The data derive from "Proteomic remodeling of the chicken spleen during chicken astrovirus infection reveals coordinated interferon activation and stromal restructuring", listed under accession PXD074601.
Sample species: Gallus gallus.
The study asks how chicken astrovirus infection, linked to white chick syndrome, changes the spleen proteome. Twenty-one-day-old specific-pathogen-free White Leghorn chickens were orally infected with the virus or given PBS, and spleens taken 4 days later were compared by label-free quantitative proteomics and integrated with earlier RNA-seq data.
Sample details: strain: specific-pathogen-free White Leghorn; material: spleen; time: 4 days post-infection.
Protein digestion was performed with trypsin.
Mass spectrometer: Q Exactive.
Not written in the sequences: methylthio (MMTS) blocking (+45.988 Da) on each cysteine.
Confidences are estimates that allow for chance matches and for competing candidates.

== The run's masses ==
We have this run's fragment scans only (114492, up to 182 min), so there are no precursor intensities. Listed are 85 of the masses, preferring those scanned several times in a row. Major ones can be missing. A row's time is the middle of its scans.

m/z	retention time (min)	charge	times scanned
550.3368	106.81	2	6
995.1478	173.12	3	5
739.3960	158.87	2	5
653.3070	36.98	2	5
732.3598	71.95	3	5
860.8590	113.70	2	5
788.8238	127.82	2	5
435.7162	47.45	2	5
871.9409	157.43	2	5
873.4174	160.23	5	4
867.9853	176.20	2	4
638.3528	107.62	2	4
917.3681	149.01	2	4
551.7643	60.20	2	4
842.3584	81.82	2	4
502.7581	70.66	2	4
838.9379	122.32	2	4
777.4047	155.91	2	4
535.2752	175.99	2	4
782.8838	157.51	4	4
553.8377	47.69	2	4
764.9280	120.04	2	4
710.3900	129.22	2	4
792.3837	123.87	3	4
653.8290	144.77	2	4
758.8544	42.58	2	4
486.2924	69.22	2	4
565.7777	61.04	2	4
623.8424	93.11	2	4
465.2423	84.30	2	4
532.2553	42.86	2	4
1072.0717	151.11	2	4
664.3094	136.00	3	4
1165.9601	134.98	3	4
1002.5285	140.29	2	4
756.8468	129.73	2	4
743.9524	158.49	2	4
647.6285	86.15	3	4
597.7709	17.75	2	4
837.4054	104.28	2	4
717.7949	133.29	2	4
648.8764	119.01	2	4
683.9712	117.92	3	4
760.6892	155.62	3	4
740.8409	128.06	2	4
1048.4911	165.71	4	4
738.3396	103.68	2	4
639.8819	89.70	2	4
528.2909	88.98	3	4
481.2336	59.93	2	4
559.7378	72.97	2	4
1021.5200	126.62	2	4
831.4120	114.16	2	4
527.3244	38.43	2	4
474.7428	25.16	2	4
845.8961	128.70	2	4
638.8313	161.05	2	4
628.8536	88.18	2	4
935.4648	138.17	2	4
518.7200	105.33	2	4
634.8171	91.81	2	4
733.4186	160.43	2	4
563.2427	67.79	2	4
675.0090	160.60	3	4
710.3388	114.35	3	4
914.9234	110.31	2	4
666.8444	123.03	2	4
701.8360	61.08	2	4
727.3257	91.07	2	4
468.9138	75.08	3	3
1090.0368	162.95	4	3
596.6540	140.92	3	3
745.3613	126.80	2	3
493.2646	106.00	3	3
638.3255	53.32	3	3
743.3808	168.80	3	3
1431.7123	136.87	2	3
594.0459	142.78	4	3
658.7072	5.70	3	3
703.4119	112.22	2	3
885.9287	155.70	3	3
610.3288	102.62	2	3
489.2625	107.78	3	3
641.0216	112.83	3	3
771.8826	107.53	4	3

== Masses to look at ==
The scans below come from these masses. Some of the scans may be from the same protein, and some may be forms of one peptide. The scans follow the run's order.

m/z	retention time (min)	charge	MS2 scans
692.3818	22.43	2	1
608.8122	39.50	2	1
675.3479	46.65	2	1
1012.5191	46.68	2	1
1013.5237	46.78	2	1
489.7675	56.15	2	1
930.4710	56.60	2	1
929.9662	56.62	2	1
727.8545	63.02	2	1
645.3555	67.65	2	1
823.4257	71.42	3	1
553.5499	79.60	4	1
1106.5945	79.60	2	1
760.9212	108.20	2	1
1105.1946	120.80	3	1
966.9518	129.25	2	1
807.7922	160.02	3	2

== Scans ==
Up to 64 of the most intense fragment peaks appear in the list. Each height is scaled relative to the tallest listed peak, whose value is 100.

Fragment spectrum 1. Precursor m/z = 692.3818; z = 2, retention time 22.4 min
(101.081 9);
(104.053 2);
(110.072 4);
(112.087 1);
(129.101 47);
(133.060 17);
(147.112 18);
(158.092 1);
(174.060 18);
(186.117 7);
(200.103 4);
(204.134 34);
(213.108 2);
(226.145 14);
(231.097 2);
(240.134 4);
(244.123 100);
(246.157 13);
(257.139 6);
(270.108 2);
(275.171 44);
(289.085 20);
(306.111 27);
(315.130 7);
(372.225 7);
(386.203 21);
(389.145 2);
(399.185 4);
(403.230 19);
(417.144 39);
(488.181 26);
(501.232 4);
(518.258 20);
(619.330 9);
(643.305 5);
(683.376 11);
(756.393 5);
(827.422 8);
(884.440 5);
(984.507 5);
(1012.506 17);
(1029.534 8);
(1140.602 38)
Peak labels: 129.101 [y1-H2O]; 1140.602 [b10]; 147.112 [y1]; 1012.506 [b9]; 683.376 [precursor-H2O^2+]; 619.330 [b11^2+]; 827.422 [b7]; 884.440 [b8]; 643.305 [b5]; 756.393 [b6]; 984.507 [a9]; 112.087 [imm(R-NH3)]
Ranked matches:
* IERDEIAGQKPK - good, 90%
From: phosphatidylinositol-3,4,5-trisphosphate 5-phosphatase (INPP5D, A0A8V0ZTL7)

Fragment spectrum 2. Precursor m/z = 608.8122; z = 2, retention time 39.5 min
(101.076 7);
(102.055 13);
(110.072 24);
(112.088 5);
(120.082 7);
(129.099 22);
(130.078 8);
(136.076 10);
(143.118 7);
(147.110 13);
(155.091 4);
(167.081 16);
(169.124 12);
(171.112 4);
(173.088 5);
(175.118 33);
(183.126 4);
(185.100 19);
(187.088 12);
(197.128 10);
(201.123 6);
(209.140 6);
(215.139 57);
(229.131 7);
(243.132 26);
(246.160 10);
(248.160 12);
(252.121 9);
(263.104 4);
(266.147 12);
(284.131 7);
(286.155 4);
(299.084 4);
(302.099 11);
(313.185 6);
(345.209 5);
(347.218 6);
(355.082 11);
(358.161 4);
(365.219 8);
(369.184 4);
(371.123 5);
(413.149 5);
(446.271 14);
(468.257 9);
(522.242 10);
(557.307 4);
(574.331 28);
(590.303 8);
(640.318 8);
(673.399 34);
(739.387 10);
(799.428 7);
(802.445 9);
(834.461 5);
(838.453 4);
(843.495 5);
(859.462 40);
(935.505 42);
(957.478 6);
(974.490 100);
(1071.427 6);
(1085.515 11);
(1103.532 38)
Peak labels: 974.490 [y9]; 215.139 [a2]; 859.462 [y8]; 1103.532 [y10]; 673.399 [y6]; 175.118 [y1]; 574.331 [y5]; 243.132 [b2]; 446.271 [y4]; 102.055 [imm(E)]; 1085.515 [y10-H2O]; 302.099 [int. EDG]; 802.445 [y7]; 143.118 [int. VA-CO]; 229.131 [y2-NH3]; 201.123 [int. TV]; 112.088 [imm(R-NH3)]; 358.161 [b3]; 557.307 [y5-NH3]; 171.112 [int. VA]
Ranked matches:
* IEDGEVQTVAR - firm, 99%
From: Adipocyte plasma membrane-associated protein (APMAP, Q5ZIF1)

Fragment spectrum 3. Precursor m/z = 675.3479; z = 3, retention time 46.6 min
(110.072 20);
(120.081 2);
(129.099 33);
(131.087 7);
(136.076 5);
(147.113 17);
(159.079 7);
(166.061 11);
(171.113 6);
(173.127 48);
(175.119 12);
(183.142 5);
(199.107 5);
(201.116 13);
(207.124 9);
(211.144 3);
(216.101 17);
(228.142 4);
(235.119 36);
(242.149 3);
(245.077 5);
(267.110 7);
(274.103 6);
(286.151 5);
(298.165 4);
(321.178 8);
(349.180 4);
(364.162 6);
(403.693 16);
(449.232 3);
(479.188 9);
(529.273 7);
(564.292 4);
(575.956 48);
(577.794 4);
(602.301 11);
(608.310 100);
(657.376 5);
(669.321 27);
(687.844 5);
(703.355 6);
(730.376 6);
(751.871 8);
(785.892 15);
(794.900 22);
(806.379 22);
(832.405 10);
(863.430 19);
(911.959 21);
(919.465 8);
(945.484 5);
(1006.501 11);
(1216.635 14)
Peak labels: 608.310 [y16^3+]; 173.127 [a2]; 575.956 [y15^3+]; 669.321 [y6]; 806.379 [y7]; 794.900 [y14^2+]; 911.959 [y16^2+]; 110.072 [imm(H)]; 863.430 [y15^2+]; 147.113 [y1]; 403.693 [y7^2+]; 785.892 [y14-H2O^2+]; 1216.635 [y11]; 1006.501 [y9]; 479.188 [int. PHED]; 919.465 [y8]; 321.178 [y3]; 364.162 [int. PHE]; 730.376 [y13^2+]; 136.076 [imm(Y)]; 449.232 [y4]
Ranked matches:
* SLPHEDKPLSLHGYQSSK as its M+1 isotope - firm, 99%
From: Cystatin B (CSTB, F1NHH1)

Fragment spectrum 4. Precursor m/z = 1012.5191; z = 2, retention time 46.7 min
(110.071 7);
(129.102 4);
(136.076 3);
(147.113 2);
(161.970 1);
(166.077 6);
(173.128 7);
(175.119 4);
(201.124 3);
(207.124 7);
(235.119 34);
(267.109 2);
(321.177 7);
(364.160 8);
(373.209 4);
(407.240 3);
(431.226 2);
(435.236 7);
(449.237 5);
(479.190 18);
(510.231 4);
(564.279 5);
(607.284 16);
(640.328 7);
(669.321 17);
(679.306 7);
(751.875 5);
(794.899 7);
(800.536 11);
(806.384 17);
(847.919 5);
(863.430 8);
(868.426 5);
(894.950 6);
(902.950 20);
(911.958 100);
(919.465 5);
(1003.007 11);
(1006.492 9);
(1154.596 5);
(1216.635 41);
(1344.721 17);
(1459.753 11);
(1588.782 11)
Peak labels: 911.958 [y16^2+]; 1216.635 [y11]; 235.119 [int. PH]; 902.950 [y16-H2O^2+]; 479.190 [int. PHED]; 806.384 [y7]; 669.321 [y6]; 1344.721 [y12]; 607.284 [int. PHEDK]; 1003.007 [precursor-H2O^2+]; 1459.753 [y13]; 1588.782 [y14]; 1006.492 [y9]; 863.430 [y15^2+]; 364.160 [int. PHE]; 173.128 [a2]; 207.124 [int. PH-CO]; 110.071 [imm(H)]; 435.236 [b4]; 794.899 [y14^2+]; 679.306 [b6]; 321.177 [y3]; 919.465 [y8]; 564.279 [b5]; 449.237 [y4]; 129.102 [y1-H2O]; 510.231 [int. HEDK]; 407.240 [a4]; 136.076 [imm(Y)]; 201.124 [b2]; 431.226 [y4-H2O]; 147.113 [y1]; 267.109 [int. HE]
Ranked matches:
* SLPHEDKPLSLHGYQSSK as its M+1 isotope - firm, 99%
From: Cystatin B (CSTB, F1NHH1)

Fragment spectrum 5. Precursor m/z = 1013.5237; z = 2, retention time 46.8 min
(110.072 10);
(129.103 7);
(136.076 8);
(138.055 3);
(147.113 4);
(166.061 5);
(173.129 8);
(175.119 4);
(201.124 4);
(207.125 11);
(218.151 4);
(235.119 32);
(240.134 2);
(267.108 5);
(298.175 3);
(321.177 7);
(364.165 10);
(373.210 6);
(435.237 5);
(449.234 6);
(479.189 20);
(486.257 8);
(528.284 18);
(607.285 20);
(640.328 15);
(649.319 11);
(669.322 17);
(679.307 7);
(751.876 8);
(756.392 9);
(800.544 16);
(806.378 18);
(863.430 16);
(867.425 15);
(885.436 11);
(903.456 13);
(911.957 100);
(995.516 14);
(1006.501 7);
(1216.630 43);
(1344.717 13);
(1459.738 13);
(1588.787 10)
Peak labels: 911.957 [y16^2+]; 1216.630 [y11]; 235.119 [int. PH]; 607.285 [int. PHEDK]; 479.189 [int. PHED]; 806.378 [y7]; 669.322 [y6]; 863.430 [y15^2+]; 903.456 [y16-NH3^2+]; 1459.738 [y13]; 1344.717 [y12]; 207.125 [int. PH-CO]; 110.072 [imm(H)]; 1588.787 [y14]; 173.129 [a2]; 136.076 [imm(Y)]; 1006.501 [y9]; 679.307 [b6]; 129.103 [y1-H2O]; 321.177 [y3]; 449.234 [y4]; 435.237 [b4]; 267.108 [int. HE]; 147.113 [y1]; 201.124 [b2]; 298.175 [b3]
Ranked matches:
* SLPHEDKPLSLHGYQSSK as its M+3 isotope - firm, 99%
From: Cystatin B (CSTB, F1NHH1)

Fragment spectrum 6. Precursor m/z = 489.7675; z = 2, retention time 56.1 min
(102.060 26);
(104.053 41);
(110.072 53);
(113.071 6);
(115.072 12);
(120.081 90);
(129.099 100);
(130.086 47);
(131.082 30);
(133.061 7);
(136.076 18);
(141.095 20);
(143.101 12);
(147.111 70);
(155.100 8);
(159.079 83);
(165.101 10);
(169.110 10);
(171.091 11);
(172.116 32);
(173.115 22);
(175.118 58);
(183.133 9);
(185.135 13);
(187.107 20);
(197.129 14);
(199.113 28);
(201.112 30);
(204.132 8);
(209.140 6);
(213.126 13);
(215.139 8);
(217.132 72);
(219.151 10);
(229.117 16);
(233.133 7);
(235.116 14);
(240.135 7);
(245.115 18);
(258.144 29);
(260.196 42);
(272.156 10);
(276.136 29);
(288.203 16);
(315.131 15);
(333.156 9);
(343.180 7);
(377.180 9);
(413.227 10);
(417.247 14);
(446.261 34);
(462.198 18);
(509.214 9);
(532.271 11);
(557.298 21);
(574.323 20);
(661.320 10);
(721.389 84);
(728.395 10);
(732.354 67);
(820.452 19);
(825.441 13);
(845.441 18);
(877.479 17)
Peak labels: 120.081 [imm(F)]; 721.389 [y6]; 159.079 [b2]; 147.111 [y1]; 130.086 [y1-NH3]; 260.196 [y2]; 446.261 [y4]; 131.082 [a2]; 258.144 [b3]; 557.298 [y5-NH3]; 574.323 [y5]; 820.452 [y7]; 462.198 [int. FQGE]; 877.479 [y8]; 315.131 [int. QGE]; 333.156 [int. FQG]; 240.135 [b3-H2O]
Ranked matches:
* TGVFQGEIK - firm, 99%
From: phosphatidylinositol-3,4,5-trisphosphate 5-phosphatase (INPP5D, A0A8V0ZTL7)
Probable second peptide in the scan: MLAEDELR (2+), giving 175.118 [y1]; 288.203 [y2]; 417.247 [y3]; 532.271 [y4]; 661.320 [y5]; 732.354 [y6]; 845.441 [y7]

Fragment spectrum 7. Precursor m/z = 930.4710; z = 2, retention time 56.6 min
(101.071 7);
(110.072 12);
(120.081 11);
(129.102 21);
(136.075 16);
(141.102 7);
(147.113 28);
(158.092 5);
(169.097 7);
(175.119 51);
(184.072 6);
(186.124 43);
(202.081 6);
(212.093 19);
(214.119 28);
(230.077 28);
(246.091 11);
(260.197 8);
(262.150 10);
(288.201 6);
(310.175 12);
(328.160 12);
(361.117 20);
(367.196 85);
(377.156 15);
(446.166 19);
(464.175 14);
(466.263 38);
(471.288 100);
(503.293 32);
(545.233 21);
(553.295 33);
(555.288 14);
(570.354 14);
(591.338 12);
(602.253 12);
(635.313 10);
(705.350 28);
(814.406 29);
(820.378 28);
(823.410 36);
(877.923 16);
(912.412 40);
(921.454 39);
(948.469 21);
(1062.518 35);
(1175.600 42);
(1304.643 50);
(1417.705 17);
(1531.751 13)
Peak labels: 175.119 [y1]; 1304.643 [y11]; 186.124 [a2]; 1175.600 [y10]; 921.454 [precursor-NH3^2+]; 823.410 [y14^2+]; 1062.518 [y9]; 503.293 [y4]; 814.406 [y14-H2O^2+]; 214.119 [b2]; 820.378 [y7]; 705.350 [y6]; 948.469 [y8]; 555.288 [b5]; 1531.751 [y13]; 328.160 [b3]; 262.150 [y2]; 101.071 [imm(Q)]; 158.092 [y1-NH3]
Ranked matches:
* NVNNLELNKDSDQLSR as its M+1 isotope - firm, 99%
From: phosphatidylinositol-3,4,5-trisphosphate 5-phosphatase (INPP5D, A0A8V0ZTL7)

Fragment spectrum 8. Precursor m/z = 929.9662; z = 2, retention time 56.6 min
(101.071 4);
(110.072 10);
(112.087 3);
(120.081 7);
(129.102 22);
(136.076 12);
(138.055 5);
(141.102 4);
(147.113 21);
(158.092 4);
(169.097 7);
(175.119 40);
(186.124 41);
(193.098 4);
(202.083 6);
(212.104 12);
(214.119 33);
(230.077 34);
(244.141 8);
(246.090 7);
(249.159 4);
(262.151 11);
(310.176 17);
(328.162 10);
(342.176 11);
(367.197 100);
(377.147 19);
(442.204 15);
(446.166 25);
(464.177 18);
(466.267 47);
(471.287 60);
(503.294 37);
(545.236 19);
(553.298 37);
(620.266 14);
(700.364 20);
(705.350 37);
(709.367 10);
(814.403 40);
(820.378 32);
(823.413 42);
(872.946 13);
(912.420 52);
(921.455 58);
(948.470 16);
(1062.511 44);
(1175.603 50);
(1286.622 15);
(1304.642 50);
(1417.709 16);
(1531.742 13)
Peak labels: 921.455 [precursor-NH3^2+]; 1304.642 [y11]; 1175.603 [y10]; 1062.511 [y9]; 823.413 [y14^2+]; 186.124 [a2]; 175.119 [y1]; 814.403 [y14-H2O^2+]; 503.294 [y4]; 705.350 [y6]; 214.119 [b2]; 820.378 [y7]; 700.364 [y12-H2O^2+]; 948.470 [y8]; 442.204 [b4]; 1286.622 [y11-H2O]; 872.946 [y15^2+]; 342.176 [int. NNL]; 262.151 [y2]; 709.367 [y12^2+]; 328.162 [b3]; 244.141 [y2-H2O]; 101.071 [imm(Q)]; 158.092 [y1-NH3]; 112.087 [imm(R-NH3)]
Ranked matches:
* NVNNLELNKDSDQLSR - firm, 99%
From: phosphatidylinositol-3,4,5-trisphosphate 5-phosphatase (INPP5D, A0A8V0ZTL7)

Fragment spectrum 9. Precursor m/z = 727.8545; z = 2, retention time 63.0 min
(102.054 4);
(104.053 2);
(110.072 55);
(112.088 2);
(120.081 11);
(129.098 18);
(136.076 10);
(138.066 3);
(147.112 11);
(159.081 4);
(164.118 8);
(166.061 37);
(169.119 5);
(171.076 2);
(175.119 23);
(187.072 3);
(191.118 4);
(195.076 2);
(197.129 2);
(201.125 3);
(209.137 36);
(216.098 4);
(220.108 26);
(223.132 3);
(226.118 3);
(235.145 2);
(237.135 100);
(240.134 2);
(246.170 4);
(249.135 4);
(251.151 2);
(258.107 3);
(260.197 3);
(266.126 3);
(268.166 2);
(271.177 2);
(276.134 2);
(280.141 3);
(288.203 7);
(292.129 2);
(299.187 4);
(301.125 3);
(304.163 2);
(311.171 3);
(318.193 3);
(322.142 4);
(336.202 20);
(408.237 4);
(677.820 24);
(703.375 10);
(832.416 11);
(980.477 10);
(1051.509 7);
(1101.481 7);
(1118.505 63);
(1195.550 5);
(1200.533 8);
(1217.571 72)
Peak labels: 237.135 [b2]; 1217.571 [y10]; 1118.505 [y9]; 110.072 [imm(H)]; 209.137 [a2]; 677.820 [y11^2+]; 175.119 [y1]; 336.202 [b3]; 120.081 [imm(F)]; 832.416 [y6]; 703.375 [y5]; 1101.481 [y9-NH3]; 288.203 [y2]; 408.237 [y3-NH3]; 102.054 [imm(E)]; 318.193 [b3-H2O]; 271.177 [y2-NH3]; 112.088 [imm(R-NH3)]; 251.151 [int. HL]; 104.053 [imm(M)]
Ranked matches:
* VHVGNDEFMHLR as its M+1 isotope - firm, 99%
From: Cystatin B (CSTB, F1NHH1)

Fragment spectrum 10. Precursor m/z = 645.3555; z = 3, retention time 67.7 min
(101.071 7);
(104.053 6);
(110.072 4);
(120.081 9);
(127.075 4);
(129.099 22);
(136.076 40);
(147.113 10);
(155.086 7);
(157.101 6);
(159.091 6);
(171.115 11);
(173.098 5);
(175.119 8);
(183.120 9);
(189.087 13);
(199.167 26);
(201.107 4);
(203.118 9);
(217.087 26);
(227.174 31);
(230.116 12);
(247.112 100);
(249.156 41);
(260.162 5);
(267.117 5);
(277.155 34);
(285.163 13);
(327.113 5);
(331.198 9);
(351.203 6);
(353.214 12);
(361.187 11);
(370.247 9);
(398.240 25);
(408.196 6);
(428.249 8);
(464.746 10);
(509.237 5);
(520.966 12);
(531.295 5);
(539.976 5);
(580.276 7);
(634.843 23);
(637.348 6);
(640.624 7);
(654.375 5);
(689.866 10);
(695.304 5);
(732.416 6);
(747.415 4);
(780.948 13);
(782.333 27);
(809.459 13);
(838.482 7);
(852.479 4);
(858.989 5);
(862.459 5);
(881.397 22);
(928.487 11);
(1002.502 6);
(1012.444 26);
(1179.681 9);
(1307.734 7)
Peak labels: 189.087 [a2]; 809.459 [y16^2+]; 780.948 [y15^2+]; 147.113 [y1]; 331.198 [y3]; 1179.681 [y11]; 101.071 [imm(Q)]; 1307.734 [y12]; 732.416 [y14^2+]; 654.375 [y12^2+]; 858.989 [y17^2+]; 509.237 [b6-H2O]; 539.976 [y16^3+]
Ranked matches:
* SEVGPGVQGQLSRPPLPSK as its M+1 isotope - good, 90%
From: phosphatidylinositol-3,4,5-trisphosphate 5-phosphatase (INPP5D, A0A8V0ZTL7)

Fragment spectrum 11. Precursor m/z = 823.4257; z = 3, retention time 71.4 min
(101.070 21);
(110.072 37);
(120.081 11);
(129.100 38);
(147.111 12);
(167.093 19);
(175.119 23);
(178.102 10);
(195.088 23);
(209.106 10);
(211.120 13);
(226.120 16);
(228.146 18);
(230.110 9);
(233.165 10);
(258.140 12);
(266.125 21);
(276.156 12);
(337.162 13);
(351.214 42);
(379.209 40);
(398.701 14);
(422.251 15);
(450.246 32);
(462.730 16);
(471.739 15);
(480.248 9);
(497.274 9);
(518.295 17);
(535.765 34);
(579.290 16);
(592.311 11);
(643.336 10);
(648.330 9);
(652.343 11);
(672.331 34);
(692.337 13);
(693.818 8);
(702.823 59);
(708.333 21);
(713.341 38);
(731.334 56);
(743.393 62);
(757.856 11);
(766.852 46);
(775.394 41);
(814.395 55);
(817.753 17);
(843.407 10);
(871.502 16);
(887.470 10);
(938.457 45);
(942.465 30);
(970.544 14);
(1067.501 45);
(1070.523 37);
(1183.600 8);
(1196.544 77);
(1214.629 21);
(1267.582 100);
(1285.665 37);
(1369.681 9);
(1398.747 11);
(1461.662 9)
Peak labels: 743.393 [y6]; 814.395 [b8]; 379.209 [b4-NH3]; 1070.523 [b10]; 1285.665 [y11]; 535.765 [b10^2+]; 942.465 [b9]; 101.070 [imm(Q)]; 1214.629 [y10]; 228.146 [b2]; 817.753 [precursor-NH3^3+]; 462.730 [b9-H2O^2+]; 871.502 [y7]; 471.739 [b9^2+]; 970.544 [y8]; 398.701 [b8-H2O^2+]; 211.120 [b2-NH3]; 147.111 [y1]; 276.156 [y2]; 258.140 [y2-H2O]; 1398.747 [y12]; 592.311 [b11^2+]; 643.336 [y11^2+]; 1369.681 [b13]; 1183.600 [b11]
Ranked matches:
* ARPATSETQQIADEVKPQLEEK - firm, 99%
From: Cystatin B (CSTB, F1NHH1)
Probable second peptide in the scan: IAGHAEEYGAETLER (2+), giving 175.119 [y1]; 450.246 [b5]; 518.295 [y4]; 579.290 [b6]; 708.333 [b7]; 775.394 [y7]; 938.457 [y8]; 1067.501 [y9]; 1196.544 [y10]; 1267.582 [y11]; 1461.662 [y13]

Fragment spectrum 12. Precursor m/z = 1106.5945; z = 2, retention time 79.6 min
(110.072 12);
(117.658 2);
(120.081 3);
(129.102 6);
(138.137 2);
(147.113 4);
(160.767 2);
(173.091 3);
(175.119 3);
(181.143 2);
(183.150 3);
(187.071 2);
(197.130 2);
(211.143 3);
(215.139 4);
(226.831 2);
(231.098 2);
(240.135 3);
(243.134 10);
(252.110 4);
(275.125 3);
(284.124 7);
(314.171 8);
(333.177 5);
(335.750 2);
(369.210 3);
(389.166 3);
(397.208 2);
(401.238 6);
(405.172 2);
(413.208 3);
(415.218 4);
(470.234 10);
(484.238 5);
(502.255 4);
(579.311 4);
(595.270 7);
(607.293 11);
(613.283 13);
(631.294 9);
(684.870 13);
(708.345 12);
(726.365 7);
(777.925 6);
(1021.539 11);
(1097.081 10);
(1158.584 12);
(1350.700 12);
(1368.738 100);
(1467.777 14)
Peak labels: 1368.738 [y12]; 684.870 [y12^2+]; 613.283 [b6-H2O]; 1158.584 [y10]; 110.072 [imm(H)]; 708.345 [y6]; 1021.539 [y9]; 607.293 [y5]; 243.134 [b2]; 470.234 [y4]; 1097.081 [precursor-H2O^2+]; 631.294 [b6]; 314.171 [b3]; 726.365 [b7-H2O]; 129.102 [y1-H2O]; 333.177 [y3]; 415.218 [b4]; 215.139 [a2]; 147.113 [y1]; 173.091 [int. AT]; 183.150 [int. PI-CO]; 389.166 [int. ATES]; 211.143 [int. PI]; 275.125 [int. HH]; 397.208 [b4-H2O]; 187.071 [int. GE]; 231.098 [int. TE]; 197.130 [int. VP]
Ranked matches:
* IEATESLVPIHTVLTHHGEK as its M+1 isotope - firm, 98%
From: phosphatidylinositol-3,4,5-trisphosphate 5-phosphatase (INPP5D, A0A8V0ZTL7)

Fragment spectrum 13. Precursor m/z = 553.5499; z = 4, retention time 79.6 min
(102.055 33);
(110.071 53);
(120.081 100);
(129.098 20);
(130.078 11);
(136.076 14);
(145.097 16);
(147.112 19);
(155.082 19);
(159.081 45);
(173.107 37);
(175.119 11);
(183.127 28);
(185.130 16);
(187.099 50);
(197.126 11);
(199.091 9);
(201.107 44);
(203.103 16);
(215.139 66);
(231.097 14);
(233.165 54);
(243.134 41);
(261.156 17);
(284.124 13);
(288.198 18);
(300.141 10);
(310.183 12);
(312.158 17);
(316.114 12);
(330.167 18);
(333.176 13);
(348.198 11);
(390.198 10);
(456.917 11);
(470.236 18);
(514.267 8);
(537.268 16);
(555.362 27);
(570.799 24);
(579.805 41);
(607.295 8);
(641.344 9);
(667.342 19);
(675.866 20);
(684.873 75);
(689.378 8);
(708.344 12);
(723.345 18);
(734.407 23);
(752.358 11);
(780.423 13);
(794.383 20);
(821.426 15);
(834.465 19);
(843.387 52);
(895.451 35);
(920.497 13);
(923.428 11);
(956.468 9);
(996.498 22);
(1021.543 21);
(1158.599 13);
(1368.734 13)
Peak labels: 684.873 [y12^2+]; 215.139 [a2]; 110.071 [imm(H)]; 579.805 [y10^2+]; 243.134 [b2]; 102.055 [imm(E)]; 570.799 [y10-H2O^2+]; 734.407 [y13^2+]; 1021.543 [y9]; 675.866 [y12-H2O^2+]; 834.465 [y15^2+]; 147.112 [y1]; 470.236 [y4]; 330.167 [int. ESL]; 312.158 [int. ESL-H2O]; 203.103 [y5^3+]; 821.426 [y7]; 333.176 [y3]; 920.497 [y8]; 1368.734 [y12]; 1158.599 [y10]; 708.344 [y6]; 456.917 [y12^3+]; 607.295 [y5]
Ranked matches:
* IEATESLVPIHTVLTHHGEK - firm, 99%
From: phosphatidylinositol-3,4,5-trisphosphate 5-phosphatase (INPP5D, A0A8V0ZTL7)

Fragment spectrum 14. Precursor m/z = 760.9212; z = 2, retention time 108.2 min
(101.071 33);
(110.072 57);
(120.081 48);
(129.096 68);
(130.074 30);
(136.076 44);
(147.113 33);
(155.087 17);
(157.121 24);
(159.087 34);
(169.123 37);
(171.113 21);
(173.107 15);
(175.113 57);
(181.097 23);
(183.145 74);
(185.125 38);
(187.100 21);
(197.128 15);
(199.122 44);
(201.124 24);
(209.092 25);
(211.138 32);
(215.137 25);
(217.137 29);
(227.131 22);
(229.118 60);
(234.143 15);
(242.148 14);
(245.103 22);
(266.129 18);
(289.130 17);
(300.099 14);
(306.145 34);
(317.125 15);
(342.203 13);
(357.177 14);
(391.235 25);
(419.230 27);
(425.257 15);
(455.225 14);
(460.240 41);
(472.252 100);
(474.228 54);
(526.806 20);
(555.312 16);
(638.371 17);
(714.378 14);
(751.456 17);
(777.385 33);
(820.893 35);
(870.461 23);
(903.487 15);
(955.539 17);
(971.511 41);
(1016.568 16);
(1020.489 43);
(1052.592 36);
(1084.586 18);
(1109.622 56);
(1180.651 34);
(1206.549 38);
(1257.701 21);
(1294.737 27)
Peak labels: 472.252 [y4]; 971.511 [y9]; 1180.651 [y11-NH3]; 306.145 [b3-H2O]; 147.113 [y1]; 1294.737 [y12]; 419.230 [b4-H2O]; 209.092 [b2-H2O]; 870.461 [y8]; 1084.586 [y10]; 714.378 [y6]; 455.225 [y4-NH3]
Ranked matches:
* EPPLLTGVLEPNNK - firm, 99%
From: Adipocyte plasma membrane-associated protein (APMAP, Q5ZIF1)
Probable second peptide in the scan: VEIAGPGFINVHLR (2+), giving 229.118 [b2]; 342.203 [b3]; 638.371 [y5]; 751.456 [y6]; 1052.592 [y9]; 1109.622 [y10]

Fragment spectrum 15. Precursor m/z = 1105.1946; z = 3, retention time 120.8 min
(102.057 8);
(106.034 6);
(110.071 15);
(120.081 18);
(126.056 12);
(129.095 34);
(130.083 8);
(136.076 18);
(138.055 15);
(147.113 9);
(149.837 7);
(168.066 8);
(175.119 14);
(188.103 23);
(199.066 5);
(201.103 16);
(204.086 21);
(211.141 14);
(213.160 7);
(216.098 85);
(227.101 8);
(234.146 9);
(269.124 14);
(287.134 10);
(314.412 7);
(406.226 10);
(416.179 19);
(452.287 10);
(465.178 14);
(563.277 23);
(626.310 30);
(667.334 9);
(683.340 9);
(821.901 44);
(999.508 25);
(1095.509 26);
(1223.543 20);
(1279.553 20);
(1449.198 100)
Peak labels: 1449.198 [y25^2+]; 216.098 [b2]; 626.310 [b6]; 999.508 [y9]; 188.103 [a2]; 1223.543 [y21^2+]; 416.179 [b4]; 120.081 [imm(F)]; 136.076 [imm(Y)]; 269.124 [b3-H2O]; 406.226 [y4]; 452.287 [int. PLLQ]; 287.134 [b3]; 147.113 [y1]; 234.146 [y2]; 227.101 [int. EP]
Ranked matches:
* NTAEPLLQEEGQQKPEMFENPLYGYTASK as its M+1 isotope - good, 90%
From: phosphatidylinositol-3,4,5-trisphosphate 5-phosphatase (INPP5D, A0A8V0ZTL7)

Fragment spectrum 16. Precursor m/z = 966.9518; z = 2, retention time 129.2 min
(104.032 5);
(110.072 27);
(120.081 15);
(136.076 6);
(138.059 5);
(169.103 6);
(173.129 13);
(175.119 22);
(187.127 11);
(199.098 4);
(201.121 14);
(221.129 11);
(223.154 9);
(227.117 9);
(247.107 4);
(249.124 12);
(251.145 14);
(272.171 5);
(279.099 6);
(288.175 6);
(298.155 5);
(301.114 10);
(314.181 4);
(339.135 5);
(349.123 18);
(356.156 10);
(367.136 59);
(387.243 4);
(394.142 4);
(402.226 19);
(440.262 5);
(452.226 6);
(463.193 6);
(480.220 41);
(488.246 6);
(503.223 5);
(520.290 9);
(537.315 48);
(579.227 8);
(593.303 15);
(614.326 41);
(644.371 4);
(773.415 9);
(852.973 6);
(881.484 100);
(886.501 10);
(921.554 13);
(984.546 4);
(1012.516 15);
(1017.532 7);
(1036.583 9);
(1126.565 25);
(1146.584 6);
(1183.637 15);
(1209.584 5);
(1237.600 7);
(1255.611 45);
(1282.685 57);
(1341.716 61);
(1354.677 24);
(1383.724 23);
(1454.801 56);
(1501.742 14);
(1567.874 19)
Peak labels: 881.484 [y8]; 1255.611 [y11]; 614.326 [y5]; 1126.565 [y10]; 1354.677 [y12]; 175.119 [y1]; 1012.516 [y9]; 120.081 [imm(F)]; 1501.742 [y13]; 301.114 [b4]; 579.227 [b6]; 1237.600 [y11-H2O]; 394.142 [int. DMF]
Ranked matches:
* GGADMFVENMPGLPDNIR - firm, 99%
From: Adipocyte plasma membrane-associated protein (APMAP, Q5ZIF1)
Probable second peptide in the scan: DNHLLGTFDLTGIPPAPR (2+), giving 272.171 [y2]; 367.136 [b3]; 440.262 [y4]; 480.220 [b4]; 537.315 [y5]; 593.303 [b5]; 921.554 [y9]; 1036.583 [y10]; 1341.716 [y13]; 1454.801 [y14]; 1567.874 [y15]

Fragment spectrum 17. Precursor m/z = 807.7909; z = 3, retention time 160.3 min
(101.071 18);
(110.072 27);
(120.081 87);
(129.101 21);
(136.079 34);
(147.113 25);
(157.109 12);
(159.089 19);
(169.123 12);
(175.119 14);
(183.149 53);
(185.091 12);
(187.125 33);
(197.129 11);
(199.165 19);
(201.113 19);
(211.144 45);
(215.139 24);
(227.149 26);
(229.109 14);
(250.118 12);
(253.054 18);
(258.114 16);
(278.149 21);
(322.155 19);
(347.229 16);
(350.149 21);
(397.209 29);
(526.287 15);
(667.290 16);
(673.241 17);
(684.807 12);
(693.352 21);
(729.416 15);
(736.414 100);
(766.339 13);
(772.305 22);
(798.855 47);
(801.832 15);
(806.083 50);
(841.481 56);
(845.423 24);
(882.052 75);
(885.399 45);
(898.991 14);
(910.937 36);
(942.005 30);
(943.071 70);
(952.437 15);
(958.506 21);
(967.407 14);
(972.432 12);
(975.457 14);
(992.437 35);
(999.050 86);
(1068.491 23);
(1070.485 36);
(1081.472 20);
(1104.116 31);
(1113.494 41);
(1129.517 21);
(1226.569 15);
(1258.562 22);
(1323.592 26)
Peak labels: 736.414 [y19^3+]; 999.050 [y17^2+]; 841.481 [y14^2+]; 1104.116 [y19^2+]; 110.072 [imm(H)]; 147.113 [y1]; 215.139 [b2]; 129.101 [y1-H2O]; 101.071 [imm(Q)]; 347.229 [y3]; 898.991 [y15^2+]; 197.129 [b2-H2O]
Ranked matches:
* LTPIISDPEYLLDQHILISIK - good, 90%
From: phosphatidylinositol-3,4,5-trisphosphate 5-phosphatase (INPP5D, A0A8V0ZTL7)

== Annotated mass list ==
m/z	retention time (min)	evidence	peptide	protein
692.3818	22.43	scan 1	IERDEIAGQKPK	INPP5D
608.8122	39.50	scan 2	IEDGEVQTVAR	APMAP
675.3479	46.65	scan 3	SLPHEDKPLSLHGYQSSK as its M+1 isotope	CSTB
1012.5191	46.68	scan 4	SLPHEDKPLSLHGYQSSK as its M+1 isotope	CSTB
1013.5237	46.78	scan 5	SLPHEDKPLSLHGYQSSK as its M+3 isotope	CSTB
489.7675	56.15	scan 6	TGVFQGEIK	INPP5D
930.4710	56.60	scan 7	NVNNLELNKDSDQLSR as its M+1 isotope	INPP5D
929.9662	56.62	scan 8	NVNNLELNKDSDQLSR	INPP5D
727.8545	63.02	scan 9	VHVGNDEFMHLR as its M+1 isotope	CSTB
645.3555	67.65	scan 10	SEVGPGVQGQLSRPPLPSK as its M+1 isotope	INPP5D
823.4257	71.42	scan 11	ARPATSETQQIADEVKPQLEEK	CSTB
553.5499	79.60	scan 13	IEATESLVPIHTVLTHHGEK	INPP5D
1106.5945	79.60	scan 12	IEATESLVPIHTVLTHHGEK as its M+1 isotope	INPP5D
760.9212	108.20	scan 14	EPPLLTGVLEPNNK	APMAP
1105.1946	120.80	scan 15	NTAEPLLQEEGQQKPEMFENPLYGYTASK as its M+1 isotope	INPP5D
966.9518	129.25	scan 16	GGADMFVENMPGLPDNIR	APMAP
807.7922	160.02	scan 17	LTPIISDPEYLLDQHILISIK	INPP5D

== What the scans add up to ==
- Scans 1, 6, 7, 8, 10, 12, 13, 15 and 17: 7 peptides of phosphatidylinositol-3,4,5-trisphosphate 5-phosphatase (INPP5D, A0A8V0ZTL7). These scans cover residues 786-806, 823-851, 869-896, 1029-1057 and 1156-1174 of its 1214 residues.
- Scans 2, 14 and 16: 3 peptides of Adipocyte plasma membrane-associated protein (APMAP, Q5ZIF1). These scans cover residues 73-86, 123-133 and 291-308 of its 415 residues.
- Scans 3, 4, 5, 9 and 11: 3 peptides of Cystatin B (CSTB, F1NHH1). These scans cover residues 9-30, 57-68 and 72-89 of its 98 residues.